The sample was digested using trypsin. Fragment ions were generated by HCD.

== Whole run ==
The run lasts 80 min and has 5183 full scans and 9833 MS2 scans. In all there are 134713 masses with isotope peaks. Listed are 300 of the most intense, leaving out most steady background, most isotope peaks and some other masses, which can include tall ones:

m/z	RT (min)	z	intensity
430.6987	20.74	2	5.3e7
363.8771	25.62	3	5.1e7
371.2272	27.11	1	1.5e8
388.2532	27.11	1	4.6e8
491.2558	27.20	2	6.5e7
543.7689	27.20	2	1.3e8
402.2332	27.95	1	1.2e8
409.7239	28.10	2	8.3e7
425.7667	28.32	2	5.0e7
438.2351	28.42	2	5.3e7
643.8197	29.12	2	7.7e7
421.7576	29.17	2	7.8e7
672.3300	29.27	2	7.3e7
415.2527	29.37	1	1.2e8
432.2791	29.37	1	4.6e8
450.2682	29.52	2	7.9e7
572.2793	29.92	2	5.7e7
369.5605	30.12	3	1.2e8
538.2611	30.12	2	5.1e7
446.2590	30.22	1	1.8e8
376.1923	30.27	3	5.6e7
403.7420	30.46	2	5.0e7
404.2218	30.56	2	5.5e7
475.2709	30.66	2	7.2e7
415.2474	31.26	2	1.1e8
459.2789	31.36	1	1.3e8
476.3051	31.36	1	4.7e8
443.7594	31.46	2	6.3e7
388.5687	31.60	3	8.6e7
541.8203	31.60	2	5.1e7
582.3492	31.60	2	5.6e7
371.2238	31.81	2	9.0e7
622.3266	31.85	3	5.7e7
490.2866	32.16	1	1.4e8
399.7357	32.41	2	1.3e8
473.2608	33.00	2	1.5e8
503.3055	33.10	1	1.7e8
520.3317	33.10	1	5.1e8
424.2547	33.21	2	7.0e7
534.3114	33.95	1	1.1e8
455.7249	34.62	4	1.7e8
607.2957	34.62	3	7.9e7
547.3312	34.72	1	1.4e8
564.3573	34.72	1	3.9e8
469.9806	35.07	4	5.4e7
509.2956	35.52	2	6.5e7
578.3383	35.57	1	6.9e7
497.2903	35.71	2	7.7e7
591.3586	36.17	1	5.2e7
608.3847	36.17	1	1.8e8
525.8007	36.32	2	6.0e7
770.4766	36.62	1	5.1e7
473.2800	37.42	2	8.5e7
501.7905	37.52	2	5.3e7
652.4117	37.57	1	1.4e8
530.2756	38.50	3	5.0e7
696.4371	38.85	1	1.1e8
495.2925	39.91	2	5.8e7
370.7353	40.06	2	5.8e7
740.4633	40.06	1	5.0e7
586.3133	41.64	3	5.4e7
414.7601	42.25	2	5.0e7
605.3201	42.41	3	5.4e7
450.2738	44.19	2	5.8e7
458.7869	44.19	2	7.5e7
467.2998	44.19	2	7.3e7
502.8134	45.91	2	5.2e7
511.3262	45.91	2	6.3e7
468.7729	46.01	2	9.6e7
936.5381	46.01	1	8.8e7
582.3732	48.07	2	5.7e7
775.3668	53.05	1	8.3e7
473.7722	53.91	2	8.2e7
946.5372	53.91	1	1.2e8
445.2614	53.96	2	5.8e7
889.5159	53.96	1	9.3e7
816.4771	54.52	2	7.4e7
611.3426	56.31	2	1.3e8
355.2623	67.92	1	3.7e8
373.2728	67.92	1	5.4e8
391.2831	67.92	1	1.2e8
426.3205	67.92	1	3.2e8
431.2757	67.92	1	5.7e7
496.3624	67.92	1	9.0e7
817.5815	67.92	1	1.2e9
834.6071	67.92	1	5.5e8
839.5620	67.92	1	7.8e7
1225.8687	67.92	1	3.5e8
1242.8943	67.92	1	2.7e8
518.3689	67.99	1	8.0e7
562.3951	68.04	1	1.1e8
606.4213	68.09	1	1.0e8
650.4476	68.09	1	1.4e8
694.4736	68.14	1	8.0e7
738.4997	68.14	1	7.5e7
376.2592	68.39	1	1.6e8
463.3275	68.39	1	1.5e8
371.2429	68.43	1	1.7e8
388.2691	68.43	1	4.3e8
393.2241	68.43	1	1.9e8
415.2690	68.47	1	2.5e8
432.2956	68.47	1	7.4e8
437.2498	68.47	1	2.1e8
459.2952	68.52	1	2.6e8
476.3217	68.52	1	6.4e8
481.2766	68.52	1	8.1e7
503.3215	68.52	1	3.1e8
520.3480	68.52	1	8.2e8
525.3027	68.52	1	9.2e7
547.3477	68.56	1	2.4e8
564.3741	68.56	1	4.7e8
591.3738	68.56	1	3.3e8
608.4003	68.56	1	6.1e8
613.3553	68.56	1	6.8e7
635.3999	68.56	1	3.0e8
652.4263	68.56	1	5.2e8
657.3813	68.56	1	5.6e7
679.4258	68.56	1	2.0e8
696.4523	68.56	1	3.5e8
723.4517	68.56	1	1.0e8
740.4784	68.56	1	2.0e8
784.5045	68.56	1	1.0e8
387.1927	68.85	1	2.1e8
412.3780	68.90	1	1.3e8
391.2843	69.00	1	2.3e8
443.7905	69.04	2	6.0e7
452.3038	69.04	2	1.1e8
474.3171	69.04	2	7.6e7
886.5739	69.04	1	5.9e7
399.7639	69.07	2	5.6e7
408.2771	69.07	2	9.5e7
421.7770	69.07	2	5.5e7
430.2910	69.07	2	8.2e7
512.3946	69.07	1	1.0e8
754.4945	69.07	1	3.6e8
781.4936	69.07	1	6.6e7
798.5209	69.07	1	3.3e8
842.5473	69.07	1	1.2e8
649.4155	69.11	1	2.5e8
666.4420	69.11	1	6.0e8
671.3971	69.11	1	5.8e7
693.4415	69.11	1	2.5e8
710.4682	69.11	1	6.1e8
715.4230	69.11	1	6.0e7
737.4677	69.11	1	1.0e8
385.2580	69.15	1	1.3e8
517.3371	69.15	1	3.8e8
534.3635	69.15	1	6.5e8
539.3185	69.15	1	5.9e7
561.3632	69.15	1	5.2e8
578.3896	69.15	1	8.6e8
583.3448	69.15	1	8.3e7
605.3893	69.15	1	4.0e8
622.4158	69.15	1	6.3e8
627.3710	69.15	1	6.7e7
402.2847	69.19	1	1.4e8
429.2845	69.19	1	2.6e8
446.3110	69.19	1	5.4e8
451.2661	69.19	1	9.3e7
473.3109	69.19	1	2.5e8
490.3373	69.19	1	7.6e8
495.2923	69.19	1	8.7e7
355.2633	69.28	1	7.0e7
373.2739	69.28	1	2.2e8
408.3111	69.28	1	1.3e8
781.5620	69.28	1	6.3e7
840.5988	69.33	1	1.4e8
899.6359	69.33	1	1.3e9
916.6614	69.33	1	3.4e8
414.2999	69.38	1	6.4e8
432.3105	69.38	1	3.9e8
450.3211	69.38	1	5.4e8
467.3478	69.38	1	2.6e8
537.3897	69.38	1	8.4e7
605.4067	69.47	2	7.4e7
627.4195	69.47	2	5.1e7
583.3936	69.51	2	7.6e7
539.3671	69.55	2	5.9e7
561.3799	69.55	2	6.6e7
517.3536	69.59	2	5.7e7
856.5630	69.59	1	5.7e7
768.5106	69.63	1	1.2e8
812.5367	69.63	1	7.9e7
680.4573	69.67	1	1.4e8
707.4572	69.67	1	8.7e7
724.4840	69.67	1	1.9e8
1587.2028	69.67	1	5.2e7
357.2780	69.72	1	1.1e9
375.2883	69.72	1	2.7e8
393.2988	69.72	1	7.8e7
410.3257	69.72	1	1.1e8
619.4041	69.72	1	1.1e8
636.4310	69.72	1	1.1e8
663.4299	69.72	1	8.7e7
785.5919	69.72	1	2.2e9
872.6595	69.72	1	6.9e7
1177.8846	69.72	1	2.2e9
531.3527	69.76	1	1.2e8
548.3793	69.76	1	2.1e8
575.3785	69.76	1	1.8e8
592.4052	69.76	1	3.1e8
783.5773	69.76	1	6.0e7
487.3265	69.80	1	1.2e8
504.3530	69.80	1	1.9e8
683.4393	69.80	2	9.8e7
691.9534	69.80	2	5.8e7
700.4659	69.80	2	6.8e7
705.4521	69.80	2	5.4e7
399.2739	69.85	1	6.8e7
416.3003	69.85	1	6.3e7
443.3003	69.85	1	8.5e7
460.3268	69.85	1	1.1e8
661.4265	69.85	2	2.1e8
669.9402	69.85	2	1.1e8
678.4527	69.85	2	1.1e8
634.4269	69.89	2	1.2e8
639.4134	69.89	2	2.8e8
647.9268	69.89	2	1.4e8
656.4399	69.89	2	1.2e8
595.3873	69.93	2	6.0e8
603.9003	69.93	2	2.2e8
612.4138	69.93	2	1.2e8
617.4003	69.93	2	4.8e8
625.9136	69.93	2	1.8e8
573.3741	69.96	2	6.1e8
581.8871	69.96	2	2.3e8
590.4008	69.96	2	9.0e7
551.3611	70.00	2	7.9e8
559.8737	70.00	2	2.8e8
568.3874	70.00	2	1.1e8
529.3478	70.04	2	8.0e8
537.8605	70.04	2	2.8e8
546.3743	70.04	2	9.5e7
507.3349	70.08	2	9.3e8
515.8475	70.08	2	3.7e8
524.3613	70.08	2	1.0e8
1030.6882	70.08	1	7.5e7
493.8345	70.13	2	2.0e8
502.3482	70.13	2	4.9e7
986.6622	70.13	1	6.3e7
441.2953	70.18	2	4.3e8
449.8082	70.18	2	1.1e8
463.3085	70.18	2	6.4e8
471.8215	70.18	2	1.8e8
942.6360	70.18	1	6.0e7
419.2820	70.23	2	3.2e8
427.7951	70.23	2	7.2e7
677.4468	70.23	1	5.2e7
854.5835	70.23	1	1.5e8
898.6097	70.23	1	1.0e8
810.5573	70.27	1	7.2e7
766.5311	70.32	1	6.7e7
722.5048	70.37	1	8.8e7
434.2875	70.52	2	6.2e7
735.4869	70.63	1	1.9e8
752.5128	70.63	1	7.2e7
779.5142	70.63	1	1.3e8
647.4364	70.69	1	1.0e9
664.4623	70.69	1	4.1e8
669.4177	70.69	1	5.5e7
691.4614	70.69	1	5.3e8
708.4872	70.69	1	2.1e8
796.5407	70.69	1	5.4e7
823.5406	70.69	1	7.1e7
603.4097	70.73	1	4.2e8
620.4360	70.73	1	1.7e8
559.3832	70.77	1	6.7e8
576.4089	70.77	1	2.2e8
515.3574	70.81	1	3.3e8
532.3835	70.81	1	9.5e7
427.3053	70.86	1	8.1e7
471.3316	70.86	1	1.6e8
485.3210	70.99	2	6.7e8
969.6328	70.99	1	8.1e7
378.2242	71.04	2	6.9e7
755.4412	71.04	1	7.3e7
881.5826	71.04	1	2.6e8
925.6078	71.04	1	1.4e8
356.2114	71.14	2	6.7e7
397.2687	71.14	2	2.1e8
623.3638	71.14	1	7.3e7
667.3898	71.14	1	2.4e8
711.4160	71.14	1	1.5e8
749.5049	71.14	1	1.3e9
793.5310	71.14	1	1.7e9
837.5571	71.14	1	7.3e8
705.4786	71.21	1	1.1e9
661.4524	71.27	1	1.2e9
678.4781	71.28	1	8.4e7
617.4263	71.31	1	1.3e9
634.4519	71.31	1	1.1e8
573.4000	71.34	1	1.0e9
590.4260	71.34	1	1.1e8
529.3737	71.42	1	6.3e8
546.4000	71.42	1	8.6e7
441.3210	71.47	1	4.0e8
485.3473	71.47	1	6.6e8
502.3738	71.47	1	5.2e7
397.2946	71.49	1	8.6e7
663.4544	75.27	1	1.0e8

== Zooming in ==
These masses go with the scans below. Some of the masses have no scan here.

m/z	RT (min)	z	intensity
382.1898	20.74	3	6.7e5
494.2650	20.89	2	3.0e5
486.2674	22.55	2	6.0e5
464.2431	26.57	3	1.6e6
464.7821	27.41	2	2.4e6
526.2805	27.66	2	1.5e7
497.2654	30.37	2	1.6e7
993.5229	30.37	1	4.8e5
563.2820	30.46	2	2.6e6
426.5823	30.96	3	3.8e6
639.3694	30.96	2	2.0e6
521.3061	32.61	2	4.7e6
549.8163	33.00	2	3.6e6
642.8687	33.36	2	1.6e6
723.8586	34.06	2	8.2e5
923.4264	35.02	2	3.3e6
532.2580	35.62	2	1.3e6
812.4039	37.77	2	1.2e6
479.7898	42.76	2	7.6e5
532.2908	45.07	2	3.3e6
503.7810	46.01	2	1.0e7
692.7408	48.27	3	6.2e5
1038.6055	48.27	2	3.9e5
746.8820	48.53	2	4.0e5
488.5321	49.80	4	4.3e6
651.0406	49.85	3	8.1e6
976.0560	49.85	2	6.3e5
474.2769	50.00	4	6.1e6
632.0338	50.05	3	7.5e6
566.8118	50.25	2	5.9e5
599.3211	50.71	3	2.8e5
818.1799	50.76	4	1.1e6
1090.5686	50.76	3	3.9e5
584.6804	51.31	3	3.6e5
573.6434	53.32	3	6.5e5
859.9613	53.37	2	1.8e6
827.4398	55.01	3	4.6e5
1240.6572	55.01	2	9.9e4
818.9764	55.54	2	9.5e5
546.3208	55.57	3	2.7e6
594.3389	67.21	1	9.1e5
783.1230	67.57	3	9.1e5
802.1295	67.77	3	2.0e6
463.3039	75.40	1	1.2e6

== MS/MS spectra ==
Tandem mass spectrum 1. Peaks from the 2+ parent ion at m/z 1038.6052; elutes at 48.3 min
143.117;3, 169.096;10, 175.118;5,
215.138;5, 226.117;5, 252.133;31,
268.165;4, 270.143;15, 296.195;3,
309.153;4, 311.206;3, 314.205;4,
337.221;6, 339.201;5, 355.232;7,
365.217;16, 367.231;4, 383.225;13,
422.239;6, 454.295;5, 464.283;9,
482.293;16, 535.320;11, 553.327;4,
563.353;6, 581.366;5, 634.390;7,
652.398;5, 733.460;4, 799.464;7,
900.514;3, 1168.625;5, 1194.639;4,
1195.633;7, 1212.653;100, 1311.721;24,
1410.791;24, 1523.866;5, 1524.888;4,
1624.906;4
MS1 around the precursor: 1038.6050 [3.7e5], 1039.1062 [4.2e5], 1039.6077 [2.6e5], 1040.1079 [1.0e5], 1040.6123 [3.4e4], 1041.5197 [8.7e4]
Proposed peptide: LGIPATIVVPNTTPALTIER
Certainty: 0.90
Peaks accounted for:
1212.65  y11
252.13  internal PAT-H2O
1410.79  y13
1311.72  y12
482.29  internal PATIV
270.14  internal PAT
383.23  internal IPAT
535.32  b6-H2O
169.10  internal PA
799.46  y7
1195.63  y11-NH3
339.20  internal GIPA
581.37  internal PATIVV
215.14  internal TI
175.12  y1
1523.87  y14
553.33  b6
1194.64  y11-H2O
1524.89  y14 13C
1624.91  y15
268.17  internal GIP
314.21  internal TIV
900.51  y8
296.20  internal VVP
143.12  a2

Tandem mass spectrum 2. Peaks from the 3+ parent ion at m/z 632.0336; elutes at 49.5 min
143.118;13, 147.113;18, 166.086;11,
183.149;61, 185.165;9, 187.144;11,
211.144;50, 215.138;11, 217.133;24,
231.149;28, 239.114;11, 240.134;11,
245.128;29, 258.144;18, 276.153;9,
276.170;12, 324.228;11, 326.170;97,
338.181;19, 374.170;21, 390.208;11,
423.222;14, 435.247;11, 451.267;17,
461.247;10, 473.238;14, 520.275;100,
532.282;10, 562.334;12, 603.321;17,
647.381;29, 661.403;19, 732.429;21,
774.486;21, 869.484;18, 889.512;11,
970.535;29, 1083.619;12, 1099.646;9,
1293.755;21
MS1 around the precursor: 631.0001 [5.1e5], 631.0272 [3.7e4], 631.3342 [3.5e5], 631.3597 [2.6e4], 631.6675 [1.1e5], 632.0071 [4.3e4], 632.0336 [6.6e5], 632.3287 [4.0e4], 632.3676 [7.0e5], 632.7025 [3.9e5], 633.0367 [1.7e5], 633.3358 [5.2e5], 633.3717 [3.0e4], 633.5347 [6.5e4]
Proposed peptide: KFPLDPLITHVLPFEK
Certainty: 0.99
Peaks accounted for:
520.28  y4
326.17  internal PLD
970.54  y8
647.38  y11++
1293.76  y11
374.17  internal PFE
732.43  y6
338.18  internal THV
661.40  internal PLITHV
869.48  y7
147.11  y1
258.14  y2-H2O
451.27  internal ITHV
423.22  y3
473.24  internal FPLD
562.33  internal PLITH
276.17  b2
1083.62  y9
324.23  internal PLI
435.25  y7++
276.15  y2

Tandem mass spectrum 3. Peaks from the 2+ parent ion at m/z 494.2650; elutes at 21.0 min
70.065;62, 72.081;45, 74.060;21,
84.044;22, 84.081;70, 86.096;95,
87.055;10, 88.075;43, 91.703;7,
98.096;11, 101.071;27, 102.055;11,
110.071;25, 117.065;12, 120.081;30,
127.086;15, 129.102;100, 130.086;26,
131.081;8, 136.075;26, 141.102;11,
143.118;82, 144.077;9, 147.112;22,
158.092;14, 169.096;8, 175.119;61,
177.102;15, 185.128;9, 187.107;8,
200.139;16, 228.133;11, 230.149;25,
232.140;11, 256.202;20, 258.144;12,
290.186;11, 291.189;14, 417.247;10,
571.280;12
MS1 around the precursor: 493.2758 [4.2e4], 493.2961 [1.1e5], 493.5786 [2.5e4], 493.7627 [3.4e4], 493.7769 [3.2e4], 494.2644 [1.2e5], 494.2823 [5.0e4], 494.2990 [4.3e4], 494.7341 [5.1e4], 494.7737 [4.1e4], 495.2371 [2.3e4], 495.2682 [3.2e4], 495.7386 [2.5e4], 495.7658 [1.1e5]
Proposed peptide: [Carbamidomethyl]-TVQQGEIR
Certainty: 0.30
Other contenders: RAEVDLER, probability 0.20
The fragments do not clearly separate these candidates.
Peaks accounted for (first sequence):
86.10  immonium L/I
175.12  y1
72.08  immonium V
101.07  immonium Q
230.15  a2
84.04  immonium E-H2O
74.06  immonium T
158.09  y1-NH3
258.14  b2
571.28  b5
102.06  immonium E
417.25  y3
131.08  a1

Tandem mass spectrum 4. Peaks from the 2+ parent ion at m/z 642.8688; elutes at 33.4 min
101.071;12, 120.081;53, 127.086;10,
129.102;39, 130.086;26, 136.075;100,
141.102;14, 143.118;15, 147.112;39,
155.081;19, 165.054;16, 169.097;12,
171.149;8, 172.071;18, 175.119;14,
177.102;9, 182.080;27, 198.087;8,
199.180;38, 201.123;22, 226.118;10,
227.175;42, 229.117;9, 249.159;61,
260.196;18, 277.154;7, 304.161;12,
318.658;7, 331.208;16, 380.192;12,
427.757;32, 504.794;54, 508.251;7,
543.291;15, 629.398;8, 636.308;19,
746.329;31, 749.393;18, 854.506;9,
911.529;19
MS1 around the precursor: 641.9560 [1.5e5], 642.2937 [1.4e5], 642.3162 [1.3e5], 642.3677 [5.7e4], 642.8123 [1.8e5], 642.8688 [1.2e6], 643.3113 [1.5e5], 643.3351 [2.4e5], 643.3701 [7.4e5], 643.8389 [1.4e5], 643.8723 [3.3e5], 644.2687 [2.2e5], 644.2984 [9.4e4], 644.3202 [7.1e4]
Proposed peptide: YLPGPQQQIIK
Certainty: 0.99
Peaks accounted for:
136.08  immonium Y
249.16  a2
504.79  y9++
227.18  internal II
129.10  y1-H2O
147.11  y1
199.18  internal II-CO
427.76  y7++
130.09  y1-NH3
155.08  internal PG
636.31  internal PGPQQQ
911.53  y8
260.20  y2
101.07  immonium Q
380.19  internal PGPQ
127.09  internal PG-CO
226.12  internal PQ
854.51  y7
629.40  y5
508.25  internal PGPQQ
277.15  b2

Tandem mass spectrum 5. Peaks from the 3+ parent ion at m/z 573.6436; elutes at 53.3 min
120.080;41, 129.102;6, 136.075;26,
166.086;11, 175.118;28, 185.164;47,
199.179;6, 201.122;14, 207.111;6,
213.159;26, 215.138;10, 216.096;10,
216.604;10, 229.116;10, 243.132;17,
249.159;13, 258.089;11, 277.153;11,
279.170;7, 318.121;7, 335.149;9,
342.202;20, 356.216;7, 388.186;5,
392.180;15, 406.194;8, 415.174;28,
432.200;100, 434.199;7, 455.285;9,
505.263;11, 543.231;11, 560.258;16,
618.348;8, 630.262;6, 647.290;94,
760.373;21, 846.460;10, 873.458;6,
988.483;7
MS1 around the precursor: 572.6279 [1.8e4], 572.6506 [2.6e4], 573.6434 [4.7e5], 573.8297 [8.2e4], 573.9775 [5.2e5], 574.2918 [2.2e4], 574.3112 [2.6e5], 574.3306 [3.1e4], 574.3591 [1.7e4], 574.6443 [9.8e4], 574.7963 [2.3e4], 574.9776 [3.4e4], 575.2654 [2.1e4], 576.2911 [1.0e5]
Proposed peptide: VLELYLDLLSQPC[Carbamidomethyl]R
Certainty: 0.99
Peaks accounted for:
432.20  y3
647.29  y5
185.16  a2
175.12  y1
415.17  y3-NH3
213.16  b2
136.08  immonium Y
760.37  y6
342.20  b3
243.13  internal LE
560.26  y4
392.18  internal YLD
201.12  internal LS
249.16  internal LY-CO
258.09  internal PC[Carbamidomethyl]
277.15  internal LY
543.23  y4-NH3
505.26  internal LYLD
216.60  y3++
216.10  internal SQ
229.12  internal LD
215.14  internal LE-CO
846.46  b7
455.29  b4
335.15  y2
618.35  b5
406.19  internal ELY
318.12  y2-NH3
356.22  internal LEL
988.48  y8
630.26  y5-NH3
873.46  y7
388.19  internal ELY-H2O

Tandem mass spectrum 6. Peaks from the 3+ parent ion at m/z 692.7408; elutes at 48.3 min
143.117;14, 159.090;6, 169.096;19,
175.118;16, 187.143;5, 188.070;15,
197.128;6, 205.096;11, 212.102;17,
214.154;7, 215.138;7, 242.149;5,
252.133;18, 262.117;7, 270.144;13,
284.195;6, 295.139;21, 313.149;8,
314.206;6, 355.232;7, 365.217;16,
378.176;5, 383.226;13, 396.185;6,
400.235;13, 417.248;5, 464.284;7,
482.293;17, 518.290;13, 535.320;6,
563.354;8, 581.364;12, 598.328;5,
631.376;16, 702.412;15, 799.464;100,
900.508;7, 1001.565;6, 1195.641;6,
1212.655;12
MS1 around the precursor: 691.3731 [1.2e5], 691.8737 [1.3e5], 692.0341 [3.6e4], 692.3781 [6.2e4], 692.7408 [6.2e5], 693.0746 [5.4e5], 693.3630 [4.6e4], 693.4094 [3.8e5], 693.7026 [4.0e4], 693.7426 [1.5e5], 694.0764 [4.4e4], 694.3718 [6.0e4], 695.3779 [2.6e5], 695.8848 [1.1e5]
Same neutral mass as scan 1, at another charge and at about the same time. Shared peaks include scan 1's y1, y7, y8 and y11.
Proposed peptide: LGIPATIVVPNTTPALTIER
Certainty: 0.99
Peaks accounted for:
799.46  y7
295.14  internal PNT-H2O
169.10  internal PA
252.13  internal PAT-H2O
212.10  internal PN
482.29  internal PATIV
631.38  y5
175.12  y1
702.41  y6
143.12  a2
518.29  y4
270.14  internal PAT
383.23  internal IPAT
400.24  y7++
1212.66  y11
581.36  internal PATIVV
313.15  internal PNT
215.14  internal TI
900.51  y8
197.13  internal VP
535.32  b6-H2O
284.20  b3
1001.57  y9
314.21  internal TIV
187.14  internal TI-CO
417.25  y3

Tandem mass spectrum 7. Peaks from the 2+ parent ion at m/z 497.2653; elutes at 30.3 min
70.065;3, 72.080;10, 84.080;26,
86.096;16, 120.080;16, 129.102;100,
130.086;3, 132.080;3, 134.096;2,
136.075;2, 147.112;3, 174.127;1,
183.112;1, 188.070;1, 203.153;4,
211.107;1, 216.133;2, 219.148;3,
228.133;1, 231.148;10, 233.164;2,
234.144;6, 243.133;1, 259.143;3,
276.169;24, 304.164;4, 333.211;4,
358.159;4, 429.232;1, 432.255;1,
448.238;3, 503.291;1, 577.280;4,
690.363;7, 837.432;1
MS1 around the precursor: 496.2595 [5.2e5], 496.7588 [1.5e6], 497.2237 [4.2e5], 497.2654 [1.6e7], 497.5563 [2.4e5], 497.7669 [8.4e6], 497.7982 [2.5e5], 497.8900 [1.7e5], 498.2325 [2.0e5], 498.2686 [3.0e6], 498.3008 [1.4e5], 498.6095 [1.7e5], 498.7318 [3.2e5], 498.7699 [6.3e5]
Proposed peptide: [Carbamidomethyl]-VFIEDVSK
Certainty: 0.90
Peaks accounted for:
129.10  a1
84.08  immonium K-NH3
276.17  a2
86.10  immonium L/I
120.08  immonium F
72.08  immonium V
690.36  y6
234.14  y2
304.16  b2
577.28  y5
333.21  y3
358.16  internal IED
147.11  y1
448.24  y4
130.09  y1-NH3
216.13  y2-H2O
837.43  y7
243.13  internal IE

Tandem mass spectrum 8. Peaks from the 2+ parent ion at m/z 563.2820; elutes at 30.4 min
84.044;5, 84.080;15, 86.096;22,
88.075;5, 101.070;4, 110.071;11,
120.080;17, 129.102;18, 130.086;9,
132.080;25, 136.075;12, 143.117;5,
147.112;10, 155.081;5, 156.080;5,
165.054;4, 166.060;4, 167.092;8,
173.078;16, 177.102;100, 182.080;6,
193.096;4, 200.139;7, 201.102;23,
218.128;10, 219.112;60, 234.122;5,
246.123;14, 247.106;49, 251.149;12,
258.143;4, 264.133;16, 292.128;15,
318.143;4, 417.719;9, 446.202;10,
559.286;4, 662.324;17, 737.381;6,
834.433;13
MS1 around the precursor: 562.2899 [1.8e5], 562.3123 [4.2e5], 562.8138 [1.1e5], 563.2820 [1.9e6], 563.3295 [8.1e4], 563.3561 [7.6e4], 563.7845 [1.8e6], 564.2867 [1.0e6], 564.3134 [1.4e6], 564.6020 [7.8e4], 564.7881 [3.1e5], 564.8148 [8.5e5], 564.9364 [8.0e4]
Proposed peptide: [Carbamidomethyl]-FSPGYQIEK
Certainty: 0.70
Peaks accounted for:
177.10  a1
86.10  immonium L/I
129.10  y1-H2O
120.08  immonium F
264.13  a2
292.13  b2
84.08  immonium K-NH3
834.43  y7
136.08  immonium Y
446.20  b4
147.11  y1
130.09  y1-NH3
417.72  y7++
737.38  y6
155.08  internal PG
84.04  immonium E-H2O
559.29  internal PGYQI
318.14  internal PGY
101.07  immonium Q
258.14  y2-H2O

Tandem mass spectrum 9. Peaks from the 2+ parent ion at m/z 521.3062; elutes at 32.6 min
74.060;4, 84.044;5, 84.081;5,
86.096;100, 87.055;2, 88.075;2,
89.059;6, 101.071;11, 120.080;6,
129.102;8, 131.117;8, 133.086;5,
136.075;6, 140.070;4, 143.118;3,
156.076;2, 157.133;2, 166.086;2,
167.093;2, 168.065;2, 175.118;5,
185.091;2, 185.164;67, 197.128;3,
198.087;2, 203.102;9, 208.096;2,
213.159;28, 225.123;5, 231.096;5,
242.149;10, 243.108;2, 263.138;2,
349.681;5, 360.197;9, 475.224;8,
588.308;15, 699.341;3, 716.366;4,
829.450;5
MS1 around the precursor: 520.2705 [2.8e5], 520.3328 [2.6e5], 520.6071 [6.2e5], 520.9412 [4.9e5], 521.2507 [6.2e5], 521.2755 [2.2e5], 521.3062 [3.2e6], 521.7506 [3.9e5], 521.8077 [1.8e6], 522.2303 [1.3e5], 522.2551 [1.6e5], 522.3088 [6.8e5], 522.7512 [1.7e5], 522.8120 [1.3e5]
Proposed peptide: IVLQIDNAR
Certainty: 0.85
Other contenders: LVLQIDNAR, probability 0.15
I/L variants: identical fragment masses.
Peaks accounted for (first sequence):
86.10  immonium L/I
185.16  a2
213.16  b2
588.31  y5
101.07  immonium Q
242.15  internal LQ
360.20  y3
475.22  y4
175.12  y1
84.04  immonium Q-NH3
349.68  y6-H2O++
829.45  y7
716.37  y6
699.34  y6-NH3
87.06  immonium N

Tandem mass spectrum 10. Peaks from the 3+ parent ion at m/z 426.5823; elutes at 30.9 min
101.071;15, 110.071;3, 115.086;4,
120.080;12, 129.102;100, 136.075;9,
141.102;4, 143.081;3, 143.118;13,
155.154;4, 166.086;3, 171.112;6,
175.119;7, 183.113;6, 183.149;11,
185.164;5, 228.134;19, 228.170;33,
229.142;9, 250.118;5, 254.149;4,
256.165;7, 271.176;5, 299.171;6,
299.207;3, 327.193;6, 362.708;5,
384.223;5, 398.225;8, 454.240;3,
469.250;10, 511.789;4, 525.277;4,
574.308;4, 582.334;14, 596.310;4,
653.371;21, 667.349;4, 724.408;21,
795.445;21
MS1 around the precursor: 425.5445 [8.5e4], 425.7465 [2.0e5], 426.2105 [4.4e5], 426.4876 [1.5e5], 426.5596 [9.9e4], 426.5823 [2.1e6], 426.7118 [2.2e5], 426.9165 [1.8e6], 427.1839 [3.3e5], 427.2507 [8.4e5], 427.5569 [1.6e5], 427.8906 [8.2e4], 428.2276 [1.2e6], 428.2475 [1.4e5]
Proposed peptide: LNVGGLAHEVLR
Certainty: 0.99
Peaks accounted for:
653.37  y5
724.41  y6
228.13  b2
175.12  y1
299.17  internal GGLA
384.22  b4
271.18  y2-NH3
362.71  y6++
574.31  y11-NH3++
299.21  a3
110.07  immonium H

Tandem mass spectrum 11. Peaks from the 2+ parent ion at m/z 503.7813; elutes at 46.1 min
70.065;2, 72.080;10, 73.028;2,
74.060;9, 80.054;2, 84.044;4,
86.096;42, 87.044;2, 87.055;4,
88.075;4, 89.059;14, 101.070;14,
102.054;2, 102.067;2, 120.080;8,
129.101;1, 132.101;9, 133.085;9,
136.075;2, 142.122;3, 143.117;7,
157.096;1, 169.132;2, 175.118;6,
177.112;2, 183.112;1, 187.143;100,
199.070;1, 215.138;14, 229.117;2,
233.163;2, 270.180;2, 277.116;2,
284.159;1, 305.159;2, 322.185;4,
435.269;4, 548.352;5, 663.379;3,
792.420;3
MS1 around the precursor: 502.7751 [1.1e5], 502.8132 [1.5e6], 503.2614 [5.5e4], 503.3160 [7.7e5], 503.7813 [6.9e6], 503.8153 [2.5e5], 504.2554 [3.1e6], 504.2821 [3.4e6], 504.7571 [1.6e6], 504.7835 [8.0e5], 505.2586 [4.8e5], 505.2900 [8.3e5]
Proposed peptide: TLEDILFR
Certainty: 0.99
Peaks accounted for:
187.14  a2
86.10  immonium L/I
215.14  b2
74.06  a1
120.08  immonium F
175.12  y1
548.35  y4
322.19  y2
84.04  immonium E-H2O
435.27  y3
663.38  y5
792.42  y6
229.12  internal DI
102.05  immonium E
305.16  y2-NH3

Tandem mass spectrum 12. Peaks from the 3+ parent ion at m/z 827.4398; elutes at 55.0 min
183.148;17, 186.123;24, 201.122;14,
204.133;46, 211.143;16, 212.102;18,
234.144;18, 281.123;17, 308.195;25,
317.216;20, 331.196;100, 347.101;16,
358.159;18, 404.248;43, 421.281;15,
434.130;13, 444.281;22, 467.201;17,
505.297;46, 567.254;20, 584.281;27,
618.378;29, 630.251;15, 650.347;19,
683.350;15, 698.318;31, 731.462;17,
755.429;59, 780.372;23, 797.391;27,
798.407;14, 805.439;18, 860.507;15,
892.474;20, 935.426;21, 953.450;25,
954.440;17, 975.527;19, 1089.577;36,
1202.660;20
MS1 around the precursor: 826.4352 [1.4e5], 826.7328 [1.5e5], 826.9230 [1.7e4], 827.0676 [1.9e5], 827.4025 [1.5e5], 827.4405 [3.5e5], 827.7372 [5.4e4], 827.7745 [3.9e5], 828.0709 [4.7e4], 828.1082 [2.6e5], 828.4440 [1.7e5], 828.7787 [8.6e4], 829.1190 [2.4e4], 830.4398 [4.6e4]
Proposed peptide: NPSWVNVSSPPLLNDELLTSLGK
Certainty: 0.99
Peaks accounted for:
755.43  y14++
204.13  y2
505.30  y5
404.25  y4
1089.58  y10
698.32  b6
618.38  y6
797.39  b7
584.28  b5
308.20  internal PPL
953.45  b9-H2O
186.12  y2-H2O
780.37  b7-NH3
317.22  y3
1202.66  y11
567.25  b5-NH3
650.35  internal PPLLND
975.53  y9
358.16  internal DEL
212.10  b2
183.15  internal PL-CO
731.46  y7
281.12  b3-H2O
954.44  b9-NH3
467.20  b4-H2O
211.14  internal PL
683.35  internal PSWVNV
860.51  y8
421.28  internal PPLL
201.12  internal SL
798.41  b7 13C

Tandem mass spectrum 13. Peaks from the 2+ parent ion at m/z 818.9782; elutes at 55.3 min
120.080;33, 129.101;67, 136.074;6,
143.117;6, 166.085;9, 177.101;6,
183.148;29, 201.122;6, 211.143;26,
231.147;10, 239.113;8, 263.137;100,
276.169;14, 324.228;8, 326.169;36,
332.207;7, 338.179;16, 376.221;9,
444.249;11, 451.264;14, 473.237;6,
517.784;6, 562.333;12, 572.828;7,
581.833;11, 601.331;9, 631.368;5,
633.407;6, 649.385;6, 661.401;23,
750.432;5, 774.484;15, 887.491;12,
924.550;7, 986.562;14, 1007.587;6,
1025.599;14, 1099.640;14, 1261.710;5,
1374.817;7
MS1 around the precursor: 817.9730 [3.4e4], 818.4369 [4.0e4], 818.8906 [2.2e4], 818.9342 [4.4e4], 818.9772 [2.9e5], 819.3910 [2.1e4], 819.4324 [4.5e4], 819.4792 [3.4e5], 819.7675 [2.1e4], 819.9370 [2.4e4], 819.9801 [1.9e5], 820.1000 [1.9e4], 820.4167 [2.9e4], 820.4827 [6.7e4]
Relative to scan 2, the neutral mass is about 257.14 Da lighter. Recurring here: that scan's b2. Moved by the same mass: that scan's y3 to 166.09 (y1 here), y4 to 263.14 (y2 here).
Proposed peptide: KFPLDPLITHVLPF
Certainty: 0.99
Peaks accounted for:
263.14  y2
326.17  internal PLD
120.08  immonium F
661.40  internal PLITHV
338.18  internal THV
276.17  b2
451.26  internal ITHV
1025.60  b9
562.33  internal PLITH
581.83  b10++
376.22  y3
166.09  y1
601.33  b5
324.23  internal PLI
1374.82  b12
572.83  b10-H2O++
924.55  b8
473.24  internal FPLD
1007.59  b9-H2O
649.39  internal PLDPLI
631.37  b11++
1261.71  b11

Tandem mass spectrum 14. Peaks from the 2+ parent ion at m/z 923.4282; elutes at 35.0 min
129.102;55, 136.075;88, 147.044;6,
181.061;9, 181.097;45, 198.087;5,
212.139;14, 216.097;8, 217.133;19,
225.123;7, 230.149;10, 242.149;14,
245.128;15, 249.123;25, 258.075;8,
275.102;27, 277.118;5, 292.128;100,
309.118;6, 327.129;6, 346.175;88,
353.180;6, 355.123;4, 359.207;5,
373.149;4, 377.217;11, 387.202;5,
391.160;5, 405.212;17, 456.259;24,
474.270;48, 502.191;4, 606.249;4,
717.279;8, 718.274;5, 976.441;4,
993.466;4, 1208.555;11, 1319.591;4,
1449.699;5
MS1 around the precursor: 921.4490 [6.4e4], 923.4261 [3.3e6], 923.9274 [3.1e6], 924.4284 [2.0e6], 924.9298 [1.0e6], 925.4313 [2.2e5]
Proposed peptide: [Carbamidomethyl]-AEDSGAEQLASEIEPSR
Certainty: 0.35
Other contenders: VEDMMKRSFSEFPSR, probability 0.10
The fragments do not clearly separate these candidates.
Peaks accounted for (first sequence):
245.13  y2-NH3
717.28  b7
359.21  y3
718.27  b7 13C
355.12  b3-H2O
373.15  b3

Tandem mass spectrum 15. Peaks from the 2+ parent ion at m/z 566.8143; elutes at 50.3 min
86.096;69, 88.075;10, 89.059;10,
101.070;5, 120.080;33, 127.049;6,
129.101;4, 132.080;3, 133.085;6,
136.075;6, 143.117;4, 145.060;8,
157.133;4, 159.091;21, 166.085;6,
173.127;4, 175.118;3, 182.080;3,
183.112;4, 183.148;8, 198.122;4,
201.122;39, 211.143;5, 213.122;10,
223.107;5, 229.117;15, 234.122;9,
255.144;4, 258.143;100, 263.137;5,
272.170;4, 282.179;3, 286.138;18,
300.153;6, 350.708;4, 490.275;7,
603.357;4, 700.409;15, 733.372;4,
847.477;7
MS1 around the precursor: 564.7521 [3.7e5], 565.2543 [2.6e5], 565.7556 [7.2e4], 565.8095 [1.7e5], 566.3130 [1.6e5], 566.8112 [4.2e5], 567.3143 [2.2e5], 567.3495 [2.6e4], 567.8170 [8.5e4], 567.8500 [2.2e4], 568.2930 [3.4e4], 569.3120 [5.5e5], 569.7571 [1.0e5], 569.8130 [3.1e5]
Proposed peptide: [Carbamidomethyl]-DIFPIAFPR
Certainty: 0.35
Peaks accounted for:
258.14  a2
86.10  immonium L/I
120.08  immonium F
286.14  b2
700.41  y6
145.06  a1
183.15  internal PI-CO
490.28  y4
847.48  y7
211.14  internal PI
603.36  y5
255.14  y2-NH3
350.71  y6++
272.17  y2
282.18  internal PIA
175.12  y1

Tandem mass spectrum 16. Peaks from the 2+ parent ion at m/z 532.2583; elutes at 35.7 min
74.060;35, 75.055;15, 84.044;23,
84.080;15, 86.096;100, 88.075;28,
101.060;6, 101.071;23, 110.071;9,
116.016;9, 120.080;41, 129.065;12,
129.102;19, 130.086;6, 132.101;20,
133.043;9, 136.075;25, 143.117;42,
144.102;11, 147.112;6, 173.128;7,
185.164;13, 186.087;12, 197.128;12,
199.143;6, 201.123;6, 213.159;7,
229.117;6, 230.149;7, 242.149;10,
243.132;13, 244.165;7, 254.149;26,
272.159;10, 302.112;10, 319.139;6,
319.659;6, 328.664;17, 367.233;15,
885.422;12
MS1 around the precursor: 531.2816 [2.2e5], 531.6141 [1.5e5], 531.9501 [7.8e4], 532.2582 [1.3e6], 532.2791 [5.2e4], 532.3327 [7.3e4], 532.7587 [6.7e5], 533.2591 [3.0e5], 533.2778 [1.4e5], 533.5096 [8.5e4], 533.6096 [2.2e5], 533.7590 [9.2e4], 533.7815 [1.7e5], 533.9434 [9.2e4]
Proposed peptide: [Carbamidomethyl]-ITISDC[Carbamidomethyl]GQL
Certainty: 0.35
Peaks accounted for:
86.10  immonium L/I
143.12  a1
74.06  immonium T
254.15  b2-H2O
84.04  immonium Q-NH3
101.07  immonium Q
132.10  y1
367.23  b3-H2O
243.13  y2-NH3
272.16  b2
242.15  y2-H2O
133.04  immonium C(cam)
244.17  a2

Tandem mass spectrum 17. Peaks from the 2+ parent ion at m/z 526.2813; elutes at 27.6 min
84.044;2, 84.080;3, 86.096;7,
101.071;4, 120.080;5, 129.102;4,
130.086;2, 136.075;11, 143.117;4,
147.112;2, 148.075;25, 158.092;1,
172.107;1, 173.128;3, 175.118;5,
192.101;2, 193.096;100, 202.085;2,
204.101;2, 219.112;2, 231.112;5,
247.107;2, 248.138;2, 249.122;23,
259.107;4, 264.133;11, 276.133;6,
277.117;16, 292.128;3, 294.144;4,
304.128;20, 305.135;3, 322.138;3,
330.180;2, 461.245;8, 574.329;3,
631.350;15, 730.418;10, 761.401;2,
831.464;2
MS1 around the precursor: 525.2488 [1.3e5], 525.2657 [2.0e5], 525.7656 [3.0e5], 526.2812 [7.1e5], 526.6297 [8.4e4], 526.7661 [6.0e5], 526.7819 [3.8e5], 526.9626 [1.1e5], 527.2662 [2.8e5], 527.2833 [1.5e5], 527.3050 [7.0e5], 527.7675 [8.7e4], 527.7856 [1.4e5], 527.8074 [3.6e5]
Proposed peptide: [Carbamidomethyl]-YTVGLGQTR
Certainty: 0.90
Peaks accounted for:
193.10  a1
304.13  b2-H2O
631.35  y6
136.08  immonium Y
730.42  y7
461.25  y4
86.10  immonium L/I
175.12  y1
294.14  a2
101.07  immonium Q
322.14  b2
574.33  y5
305.14  b2-H2O 13C
831.46  y8
84.04  immonium Q-NH3
158.09  y1-NH3

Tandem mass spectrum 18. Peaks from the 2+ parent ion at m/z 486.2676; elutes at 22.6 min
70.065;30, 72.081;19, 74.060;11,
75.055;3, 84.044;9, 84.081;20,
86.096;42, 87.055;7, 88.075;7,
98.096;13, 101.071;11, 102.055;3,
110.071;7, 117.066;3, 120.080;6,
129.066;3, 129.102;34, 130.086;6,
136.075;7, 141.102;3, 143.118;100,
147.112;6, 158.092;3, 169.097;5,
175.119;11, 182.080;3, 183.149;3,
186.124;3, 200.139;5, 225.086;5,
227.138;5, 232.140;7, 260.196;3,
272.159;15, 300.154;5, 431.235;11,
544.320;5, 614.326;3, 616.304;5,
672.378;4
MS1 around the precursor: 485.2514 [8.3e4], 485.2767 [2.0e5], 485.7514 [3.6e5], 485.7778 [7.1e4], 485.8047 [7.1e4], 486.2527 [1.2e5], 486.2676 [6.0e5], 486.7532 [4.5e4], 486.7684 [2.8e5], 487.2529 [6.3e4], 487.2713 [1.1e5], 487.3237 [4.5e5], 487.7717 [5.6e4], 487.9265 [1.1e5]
Proposed peptide: [Carbamidomethyl]-LEQLGAQR
Certainty: 0.70
Peaks accounted for:
143.12  a1
86.10  immonium L/I
272.16  a2
431.24  y4
101.07  immonium Q
175.12  y1
84.04  immonium E-H2O
300.15  b2
544.32  y5
672.38  y6
102.06  immonium E
129.07  internal GA
158.09  y1-NH3

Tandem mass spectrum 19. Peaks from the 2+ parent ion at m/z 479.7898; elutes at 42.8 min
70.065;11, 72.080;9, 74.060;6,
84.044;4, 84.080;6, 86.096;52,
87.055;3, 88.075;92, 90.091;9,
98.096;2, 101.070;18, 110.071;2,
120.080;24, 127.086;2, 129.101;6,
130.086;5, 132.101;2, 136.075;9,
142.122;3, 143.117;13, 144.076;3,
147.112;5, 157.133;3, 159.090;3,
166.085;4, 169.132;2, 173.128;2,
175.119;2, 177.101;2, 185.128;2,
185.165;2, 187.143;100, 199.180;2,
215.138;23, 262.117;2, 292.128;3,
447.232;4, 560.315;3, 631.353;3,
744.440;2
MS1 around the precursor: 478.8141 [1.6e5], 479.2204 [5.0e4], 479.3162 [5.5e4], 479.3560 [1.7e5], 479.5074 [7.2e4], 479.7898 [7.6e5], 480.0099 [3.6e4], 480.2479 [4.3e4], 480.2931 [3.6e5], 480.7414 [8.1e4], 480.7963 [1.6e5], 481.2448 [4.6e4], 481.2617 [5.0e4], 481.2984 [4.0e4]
Proposed peptide: TLLAIGGWK
Certainty: 0.99
Peaks accounted for:
187.14  a2
86.10  immonium L/I
215.14  b2
74.06  a1
129.10  y1-H2O
84.08  immonium K-NH3
130.09  y1-NH3
147.11  y1
447.23  y4
157.13  internal LA-CO
159.09  immonium W
560.32  y5
631.35  y6
744.44  y7
185.13  internal LA

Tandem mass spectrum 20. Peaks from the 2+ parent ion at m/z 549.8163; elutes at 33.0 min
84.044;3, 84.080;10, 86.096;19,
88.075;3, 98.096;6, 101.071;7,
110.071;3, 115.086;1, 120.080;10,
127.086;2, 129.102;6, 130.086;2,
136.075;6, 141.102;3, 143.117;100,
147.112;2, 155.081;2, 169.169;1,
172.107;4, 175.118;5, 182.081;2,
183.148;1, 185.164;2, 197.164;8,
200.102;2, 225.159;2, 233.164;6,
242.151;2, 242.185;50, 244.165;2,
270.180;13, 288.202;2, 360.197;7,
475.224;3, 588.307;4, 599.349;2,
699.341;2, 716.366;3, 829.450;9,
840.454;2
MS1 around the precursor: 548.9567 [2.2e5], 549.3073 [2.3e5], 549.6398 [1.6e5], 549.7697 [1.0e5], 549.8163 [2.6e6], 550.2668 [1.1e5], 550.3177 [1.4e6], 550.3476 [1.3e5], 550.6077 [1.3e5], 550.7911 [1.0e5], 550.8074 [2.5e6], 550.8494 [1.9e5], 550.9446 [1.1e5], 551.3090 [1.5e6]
Compared with scan 9, the neutral mass is about 57.02 Da heavier. The peaks in common include that scan's y1, y3, y4, y5, y6 and y7. Shifted by that mass: that scan's b2 to 270.18.
Proposed peptide: [Carbamidomethyl]-IVLQIDNAR
Certainty: 0.65
Other contenders: [Carbamidomethyl]-LVLQIDNAR, probability 0.05
I/L variants: identical fragment masses.
Peaks accounted for (first sequence):
143.12  a1
242.19  a2
86.10  immonium L/I
270.18  b2
829.45  y7
101.07  immonium Q
360.20  y3
175.12  y1
588.31  y5
716.37  y6
475.22  y4
84.04  immonium Q-NH3
242.15  internal LQ
699.34  y6-NH3

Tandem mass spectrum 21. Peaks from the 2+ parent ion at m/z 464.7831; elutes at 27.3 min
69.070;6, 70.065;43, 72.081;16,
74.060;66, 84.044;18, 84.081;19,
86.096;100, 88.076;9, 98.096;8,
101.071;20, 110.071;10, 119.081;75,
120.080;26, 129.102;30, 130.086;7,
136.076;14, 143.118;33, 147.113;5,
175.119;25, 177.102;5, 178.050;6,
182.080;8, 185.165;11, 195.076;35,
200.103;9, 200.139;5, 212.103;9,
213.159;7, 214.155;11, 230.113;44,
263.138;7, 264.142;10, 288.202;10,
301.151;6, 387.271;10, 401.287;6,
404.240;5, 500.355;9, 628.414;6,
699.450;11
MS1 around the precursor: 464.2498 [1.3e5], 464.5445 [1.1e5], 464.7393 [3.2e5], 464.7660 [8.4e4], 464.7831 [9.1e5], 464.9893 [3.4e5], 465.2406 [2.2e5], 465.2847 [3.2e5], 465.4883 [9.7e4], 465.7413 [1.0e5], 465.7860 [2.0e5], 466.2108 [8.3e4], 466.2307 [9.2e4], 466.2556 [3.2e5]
Proposed peptide: TQAQIVLR
Certainty: 0.99
Peaks accounted for:
86.10  immonium L/I
74.06  a1
230.11  b2
175.12  y1
101.07  immonium Q
84.04  immonium Q-NH3
72.08  immonium V
185.17  internal IV-CO
699.45  y6
288.20  y2
387.27  y3
212.10  b2-H2O
500.36  y4
200.10  internal QA
213.16  internal IV
301.15  b3
628.41  y5

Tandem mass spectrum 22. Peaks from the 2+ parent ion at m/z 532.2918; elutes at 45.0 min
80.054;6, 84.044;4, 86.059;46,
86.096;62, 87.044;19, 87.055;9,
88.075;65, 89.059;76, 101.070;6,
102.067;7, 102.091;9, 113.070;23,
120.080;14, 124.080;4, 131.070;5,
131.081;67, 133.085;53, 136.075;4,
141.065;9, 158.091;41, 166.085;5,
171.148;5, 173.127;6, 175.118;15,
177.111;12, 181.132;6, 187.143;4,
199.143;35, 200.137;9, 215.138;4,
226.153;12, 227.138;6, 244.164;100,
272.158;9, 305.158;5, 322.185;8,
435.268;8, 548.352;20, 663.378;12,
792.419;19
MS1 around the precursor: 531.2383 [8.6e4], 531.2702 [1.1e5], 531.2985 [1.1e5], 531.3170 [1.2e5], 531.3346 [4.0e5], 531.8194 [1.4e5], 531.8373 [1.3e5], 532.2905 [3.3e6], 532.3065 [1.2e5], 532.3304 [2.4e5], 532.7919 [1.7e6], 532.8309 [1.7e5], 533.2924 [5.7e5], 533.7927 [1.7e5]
Relative to scan 11, the neutral mass is about 57.02 Da heavier. Shared peaks include that scan's y1, y2, y3, y4, y5 and y6. Shifted by that mass: scan 11's b2 to 272.16.
Proposed peptide: [Carbamidomethyl]-TLEDILFR
Certainty: 0.70
Peaks accounted for:
244.16  a2
131.08  a1
86.10  immonium L/I
158.09  y1-NH3
548.35  y4
792.42  y6
175.12  y1
120.08  immonium F
663.38  y5
272.16  b2
322.19  y2
435.27  y3
305.16  y2-NH3
84.04  immonium E-H2O

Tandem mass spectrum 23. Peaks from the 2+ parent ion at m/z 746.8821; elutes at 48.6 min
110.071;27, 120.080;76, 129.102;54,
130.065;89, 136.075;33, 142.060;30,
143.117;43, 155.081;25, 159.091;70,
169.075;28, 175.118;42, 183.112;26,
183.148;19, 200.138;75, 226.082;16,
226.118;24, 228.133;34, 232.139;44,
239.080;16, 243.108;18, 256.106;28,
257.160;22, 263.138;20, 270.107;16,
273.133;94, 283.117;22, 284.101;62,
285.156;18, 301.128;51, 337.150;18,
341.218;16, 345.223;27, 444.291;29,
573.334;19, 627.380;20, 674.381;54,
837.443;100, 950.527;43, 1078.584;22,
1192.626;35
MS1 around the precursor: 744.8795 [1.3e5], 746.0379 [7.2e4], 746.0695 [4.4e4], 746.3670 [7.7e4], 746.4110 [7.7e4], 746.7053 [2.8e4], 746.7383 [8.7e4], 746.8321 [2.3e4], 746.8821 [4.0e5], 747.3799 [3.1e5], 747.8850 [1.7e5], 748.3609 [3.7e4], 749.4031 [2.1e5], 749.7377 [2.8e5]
Proposed peptide: NWNQLYTEVLGR
Certainty: 0.99
Peaks accounted for:
837.44  y7
273.13  a2
159.09  immonium W
284.10  b2-NH3
674.38  y6
301.13  b2
232.14  y2
950.53  y8
175.12  y1
1192.63  y10
136.08  immonium Y
444.29  y4
345.22  y3
1078.58  y9
283.12  b2-H2O
573.33  y5
243.11  internal NQ

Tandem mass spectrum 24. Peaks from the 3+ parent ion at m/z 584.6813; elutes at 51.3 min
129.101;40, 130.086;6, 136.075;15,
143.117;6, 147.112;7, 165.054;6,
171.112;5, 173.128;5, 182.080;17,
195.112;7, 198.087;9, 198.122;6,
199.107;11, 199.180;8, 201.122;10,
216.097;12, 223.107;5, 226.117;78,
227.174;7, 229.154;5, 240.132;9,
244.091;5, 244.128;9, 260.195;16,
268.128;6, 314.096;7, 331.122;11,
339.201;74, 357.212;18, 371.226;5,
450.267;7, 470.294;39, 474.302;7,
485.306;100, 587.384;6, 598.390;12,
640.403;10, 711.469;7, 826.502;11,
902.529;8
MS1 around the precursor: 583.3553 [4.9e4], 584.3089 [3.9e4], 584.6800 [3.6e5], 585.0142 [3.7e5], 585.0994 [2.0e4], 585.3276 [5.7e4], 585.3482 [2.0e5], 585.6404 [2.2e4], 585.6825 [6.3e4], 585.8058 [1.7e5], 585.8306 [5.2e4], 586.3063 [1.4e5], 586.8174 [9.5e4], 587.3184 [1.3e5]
Proposed peptide: [Carbamidomethyl]-VSILIGASQDLIPQLK
Certainty: 0.75
Peaks accounted for:
485.31  y4
226.12  b2-H2O
339.20  b3-H2O
129.10  a1
470.29  b4
357.21  b3
260.20  y2
598.39  y5
216.10  internal SQ
331.12  internal SQD
826.50  y7
640.40  b6
201.12  internal SI
244.13  b2
198.09  internal SQ-H2O
199.18  internal IL-CO
711.47  y6
227.17  internal IL
147.11  y1
130.09  y1-NH3
143.12  internal IG-CO
171.11  internal IG
173.13  internal SI-CO
244.09  internal QD
371.23  y3-NH3

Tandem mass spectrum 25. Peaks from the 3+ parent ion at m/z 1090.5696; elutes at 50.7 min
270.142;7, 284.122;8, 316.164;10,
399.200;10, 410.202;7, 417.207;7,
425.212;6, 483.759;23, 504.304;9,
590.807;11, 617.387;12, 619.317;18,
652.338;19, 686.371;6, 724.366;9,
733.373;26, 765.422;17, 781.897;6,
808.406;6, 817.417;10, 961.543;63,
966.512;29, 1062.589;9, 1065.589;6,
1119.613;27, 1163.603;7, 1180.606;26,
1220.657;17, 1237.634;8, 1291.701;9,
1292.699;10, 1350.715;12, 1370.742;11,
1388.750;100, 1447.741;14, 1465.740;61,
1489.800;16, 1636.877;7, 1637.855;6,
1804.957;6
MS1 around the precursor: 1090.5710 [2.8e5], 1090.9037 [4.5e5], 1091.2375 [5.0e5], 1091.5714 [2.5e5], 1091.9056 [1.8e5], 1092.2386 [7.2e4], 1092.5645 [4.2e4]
Proposed peptide: RPIHLSFDVDGLDPAFTPATGTPVLGGLSYR
Certainty: 0.99
Peaks accounted for:
1388.75  y14
961.54  y9
1465.74  b13
966.51  b8
1119.61  y11
733.37  b13++
1180.61  b10
483.76  b8++
652.34  y6
619.32  b11++
765.42  y7
1220.66  y12
1489.80  y15
1447.74  b13-H2O
1350.72  b12
617.39  b5
590.81  b10++
1370.74  y14-H2O
316.16  internal PAF
817.42  b15++
1292.70  y13 13C
1291.70  y13
724.37  b13-H2O++
1062.59  y10
504.30  b4
284.12  internal DPA
1237.63  b11
270.14  internal TPA
1636.88  y16
417.21  internal PAFT
686.37  y14-NH3++
781.90  b14++
1065.59  b9
808.41  b15-H2O++
425.21  y3
1804.96  y18
1637.86  y16 13C

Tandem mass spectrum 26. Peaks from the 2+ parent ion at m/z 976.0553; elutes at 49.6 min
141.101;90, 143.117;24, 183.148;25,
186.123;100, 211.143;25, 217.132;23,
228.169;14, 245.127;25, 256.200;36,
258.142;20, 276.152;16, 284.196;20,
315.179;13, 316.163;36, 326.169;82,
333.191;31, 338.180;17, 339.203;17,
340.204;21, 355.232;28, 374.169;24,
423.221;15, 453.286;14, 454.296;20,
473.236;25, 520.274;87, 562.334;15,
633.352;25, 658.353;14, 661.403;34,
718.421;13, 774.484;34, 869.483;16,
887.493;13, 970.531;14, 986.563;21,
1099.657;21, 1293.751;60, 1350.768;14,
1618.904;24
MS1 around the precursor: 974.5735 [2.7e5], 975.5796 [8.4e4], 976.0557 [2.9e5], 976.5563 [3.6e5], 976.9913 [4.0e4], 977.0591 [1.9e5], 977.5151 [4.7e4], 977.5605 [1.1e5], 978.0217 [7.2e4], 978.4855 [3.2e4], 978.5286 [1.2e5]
Compared with scan 2, the neutral mass is about 57.02 Da heavier. Recurring here: that scan's y2, y3, y4, y7, y8 and y11. Moved by the same mass: that scan's b2 to 333.19.
Proposed peptide: [Carbamidomethyl]-KFPLDPLITHVLPFEK
Certainty: 0.85
Peaks accounted for:
186.12  b1
520.27  y4
326.17  internal PLD
1293.75  y11
316.16  b2-NH3
661.40  internal PLITHV
333.19  b2
245.13  internal FP
211.14  internal PL
633.35  y5
183.15  internal PL-CO
473.24  internal FPLD
1618.90  y14
374.17  internal PFE
217.13  internal FP-CO
258.14  y2-H2O
338.18  internal THV
869.48  y7
276.15  y2
562.33  internal PLITH
423.22  y3
658.35  b5
970.53  y8
315.18  b2-H2O

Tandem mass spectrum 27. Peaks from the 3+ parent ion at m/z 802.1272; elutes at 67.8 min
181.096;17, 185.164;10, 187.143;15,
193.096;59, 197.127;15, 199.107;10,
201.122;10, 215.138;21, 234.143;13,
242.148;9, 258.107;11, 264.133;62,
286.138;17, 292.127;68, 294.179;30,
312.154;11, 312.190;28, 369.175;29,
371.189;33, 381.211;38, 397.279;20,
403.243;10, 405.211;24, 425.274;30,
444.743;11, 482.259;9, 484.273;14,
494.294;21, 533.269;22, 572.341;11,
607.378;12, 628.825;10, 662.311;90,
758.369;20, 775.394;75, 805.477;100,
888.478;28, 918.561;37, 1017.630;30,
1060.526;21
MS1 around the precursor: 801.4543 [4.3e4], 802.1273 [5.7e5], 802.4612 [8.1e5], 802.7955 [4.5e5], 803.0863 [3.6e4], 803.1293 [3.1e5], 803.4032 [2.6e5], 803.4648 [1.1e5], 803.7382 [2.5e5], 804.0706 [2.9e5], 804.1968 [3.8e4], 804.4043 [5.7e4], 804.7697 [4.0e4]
Proposed peptide: [Carbamidomethyl]-YALQELLGDITLVIPTLIFSK
Certainty: 0.70
Peaks accounted for:
805.48  y7
662.31  b5
775.39  b6
292.13  b2
264.13  a2
193.10  a1
381.21  y3
918.56  y8
371.19  internal LQE
1017.63  y9
425.27  internal IPTL
294.18  internal IPT-H2O
312.19  internal IPT
888.48  b7
405.21  b3
533.27  b4
1060.53  b9
215.14  internal IT
494.29  y4
758.37  b6-NH3
181.10  internal PT-H2O
286.14  internal LGD
187.14  internal IT-CO
197.13  internal IT-H2O
484.27  internal LQEL
234.14  y2
607.38  y5
258.11  internal QE
572.34  internal PTLIF
403.24  y7++
199.11  internal PT
242.15  internal LQ

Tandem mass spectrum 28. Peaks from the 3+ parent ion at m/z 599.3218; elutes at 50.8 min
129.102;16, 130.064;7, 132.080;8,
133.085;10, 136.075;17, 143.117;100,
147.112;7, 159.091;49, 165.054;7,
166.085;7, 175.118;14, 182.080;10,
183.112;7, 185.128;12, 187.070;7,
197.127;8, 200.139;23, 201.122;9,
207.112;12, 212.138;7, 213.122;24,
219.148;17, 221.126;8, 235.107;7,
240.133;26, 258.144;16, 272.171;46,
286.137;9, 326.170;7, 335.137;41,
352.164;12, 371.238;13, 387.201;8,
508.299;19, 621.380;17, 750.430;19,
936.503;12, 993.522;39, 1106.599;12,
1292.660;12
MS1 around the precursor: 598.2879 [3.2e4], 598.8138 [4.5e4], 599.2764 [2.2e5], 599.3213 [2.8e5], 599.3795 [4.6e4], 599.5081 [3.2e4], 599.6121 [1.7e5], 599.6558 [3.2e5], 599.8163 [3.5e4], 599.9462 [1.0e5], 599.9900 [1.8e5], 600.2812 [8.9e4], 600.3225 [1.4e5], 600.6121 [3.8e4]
Proposed peptide: [Carbamidomethyl]-LSFVGELGWELHVPR
Certainty: 0.70
Peaks accounted for:
143.12  a1
159.09  immonium W
272.17  y2
993.52  y8
240.13  b2-H2O
508.30  y4
750.43  y6
621.38  y5
258.14  b2
175.12  y1
371.24  y3
1106.60  y9
936.50  y7
1292.66  y11
207.11  internal SF-CO
286.14  internal VGE
197.13  internal VP
387.20  b3-H2O
235.11  internal SF
187.07  internal GE

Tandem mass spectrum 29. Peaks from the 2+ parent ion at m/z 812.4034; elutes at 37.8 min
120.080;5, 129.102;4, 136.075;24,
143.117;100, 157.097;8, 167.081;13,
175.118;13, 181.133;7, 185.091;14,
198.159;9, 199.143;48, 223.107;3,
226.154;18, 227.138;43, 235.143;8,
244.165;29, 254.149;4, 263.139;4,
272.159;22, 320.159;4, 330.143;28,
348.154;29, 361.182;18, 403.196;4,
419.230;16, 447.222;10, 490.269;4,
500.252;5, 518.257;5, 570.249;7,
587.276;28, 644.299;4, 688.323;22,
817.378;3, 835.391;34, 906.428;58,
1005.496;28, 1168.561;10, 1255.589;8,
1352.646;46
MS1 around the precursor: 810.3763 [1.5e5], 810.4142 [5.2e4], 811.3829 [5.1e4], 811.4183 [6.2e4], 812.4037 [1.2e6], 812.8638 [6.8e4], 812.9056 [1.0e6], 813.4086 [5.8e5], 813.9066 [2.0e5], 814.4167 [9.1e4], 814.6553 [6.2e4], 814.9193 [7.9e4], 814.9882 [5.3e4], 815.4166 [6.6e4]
Proposed peptide: [Carbamidomethyl]-ITPSYVAFTPEGER
Certainty: 0.70
Peaks accounted for:
143.12  a1
906.43  y8
1352.65  y12
835.39  y7
244.17  a2
348.15  internal PSY
330.14  internal PSY-H2O
587.28  y5
1005.50  y9
136.08  immonium Y
272.16  b2
688.32  y6
361.18  y3
419.23  internal VAFT
185.09  internal PS
167.08  internal PS-H2O
175.12  y1
447.22  internal PSYV
1168.56  y10
1255.59  y11
157.10  internal PS-CO
235.14  internal YV-CO
570.25  y5-NH3
518.26  internal PSYVA
120.08  immonium F
254.15  b2-H2O
263.14  internal YV
320.16  internal AFT
817.38  y7-H2O

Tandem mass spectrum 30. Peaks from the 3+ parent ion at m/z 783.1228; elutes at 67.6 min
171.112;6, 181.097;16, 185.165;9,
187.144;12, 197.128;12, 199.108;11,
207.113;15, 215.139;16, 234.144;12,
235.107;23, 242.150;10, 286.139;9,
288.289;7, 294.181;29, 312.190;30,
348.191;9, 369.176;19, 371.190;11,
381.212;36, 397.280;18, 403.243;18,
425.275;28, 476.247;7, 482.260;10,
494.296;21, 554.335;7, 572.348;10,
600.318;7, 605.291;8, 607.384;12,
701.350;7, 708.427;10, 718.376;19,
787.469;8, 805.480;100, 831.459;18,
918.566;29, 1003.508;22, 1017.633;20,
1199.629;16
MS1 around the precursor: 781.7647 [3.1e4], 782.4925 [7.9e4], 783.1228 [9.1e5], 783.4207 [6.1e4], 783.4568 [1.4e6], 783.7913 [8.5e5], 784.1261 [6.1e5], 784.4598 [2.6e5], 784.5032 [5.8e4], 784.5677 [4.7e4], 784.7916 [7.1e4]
Proposed peptide: YALQELLGDITLVIPTLIFSK
Certainty: 0.99
Peaks accounted for:
805.48  y7
381.21  y3
312.19  internal IPT
294.18  internal IPT-H2O
918.57  y8
425.28  internal IPTL
235.11  b2
1003.51  b9
494.30  y4
1017.63  y9
718.38  b6
403.24  y7++
831.46  b7
181.10  internal PT-H2O
1199.63  b11-H2O
215.14  internal IT
207.11  a2
187.14  internal IT-CO
234.14  y2
607.38  y5
197.13  internal IT-H2O
371.19  internal LQE
199.11  internal PT
708.43  y6
572.35  internal PTLIF
242.15  internal LQ
286.14  internal LGD
348.19  b3
787.47  y7-H2O
605.29  b5
476.25  b4
701.35  b6-NH3
171.11  internal LG

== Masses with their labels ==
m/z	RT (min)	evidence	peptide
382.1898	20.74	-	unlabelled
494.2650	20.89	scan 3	[Carbamidomethyl]-TVQQGEIR (only a guess)
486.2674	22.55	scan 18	[Carbamidomethyl]-LEQLGAQR (uncertain)
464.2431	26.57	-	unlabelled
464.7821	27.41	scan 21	TQAQIVLR
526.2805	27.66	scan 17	[Carbamidomethyl]-YTVGLGQTR
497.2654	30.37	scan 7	[Carbamidomethyl]-VFIEDVSK
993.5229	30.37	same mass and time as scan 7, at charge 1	[Carbamidomethyl]-VFIEDVSK
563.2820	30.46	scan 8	[Carbamidomethyl]-FSPGYQIEK (uncertain)
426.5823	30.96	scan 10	LNVGGLAHEVLR
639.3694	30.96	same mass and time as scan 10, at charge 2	LNVGGLAHEVLR
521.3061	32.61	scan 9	IVLQIDNAR
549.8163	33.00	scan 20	[Carbamidomethyl]-IVLQIDNAR (uncertain)
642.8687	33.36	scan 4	YLPGPQQQIIK
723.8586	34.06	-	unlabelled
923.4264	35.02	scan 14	[Carbamidomethyl]-AEDSGAEQLASEIEPSR (only a guess)
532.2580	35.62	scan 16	[Carbamidomethyl]-ITISDC[Carbamidomethyl]GQL (only a guess)
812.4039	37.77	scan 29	[Carbamidomethyl]-ITPSYVAFTPEGER (uncertain)
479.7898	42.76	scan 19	TLLAIGGWK
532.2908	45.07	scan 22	[Carbamidomethyl]-TLEDILFR (uncertain)
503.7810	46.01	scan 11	TLEDILFR
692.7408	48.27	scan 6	LGIPATIVVPNTTPALTIER
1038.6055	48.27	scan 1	LGIPATIVVPNTTPALTIER
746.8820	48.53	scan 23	NWNQLYTEVLGR
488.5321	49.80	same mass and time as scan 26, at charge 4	[Carbamidomethyl]-KFPLDPLITHVLPFEK
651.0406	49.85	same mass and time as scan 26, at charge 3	[Carbamidomethyl]-KFPLDPLITHVLPFEK
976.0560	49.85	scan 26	[Carbamidomethyl]-KFPLDPLITHVLPFEK
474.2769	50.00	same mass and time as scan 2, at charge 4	KFPLDPLITHVLPFEK
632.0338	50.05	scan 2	KFPLDPLITHVLPFEK
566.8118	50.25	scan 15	[Carbamidomethyl]-DIFPIAFPR (only a guess)
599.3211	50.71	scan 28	[Carbamidomethyl]-LSFVGELGWELHVPR (uncertain)
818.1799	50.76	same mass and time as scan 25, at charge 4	RPIHLSFDVDGLDPAFTPATGTPVLGGLSYR
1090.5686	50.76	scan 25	RPIHLSFDVDGLDPAFTPATGTPVLGGLSYR
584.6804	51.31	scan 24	[Carbamidomethyl]-VSILIGASQDLIPQLK (uncertain)
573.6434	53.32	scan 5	VLELYLDLLSQPC[Carbamidomethyl]R
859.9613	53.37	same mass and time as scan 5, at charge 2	VLELYLDLLSQPC[Carbamidomethyl]R
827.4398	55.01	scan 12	NPSWVNVSSPPLLNDELLTSLGK
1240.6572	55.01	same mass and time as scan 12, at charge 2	NPSWVNVSSPPLLNDELLTSLGK
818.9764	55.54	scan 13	KFPLDPLITHVLPF
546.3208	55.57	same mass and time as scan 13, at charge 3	KFPLDPLITHVLPF
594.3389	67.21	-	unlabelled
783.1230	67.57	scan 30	YALQELLGDITLVIPTLIFSK
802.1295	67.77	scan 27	[Carbamidomethyl]-YALQELLGDITLVIPTLIFSK (uncertain)
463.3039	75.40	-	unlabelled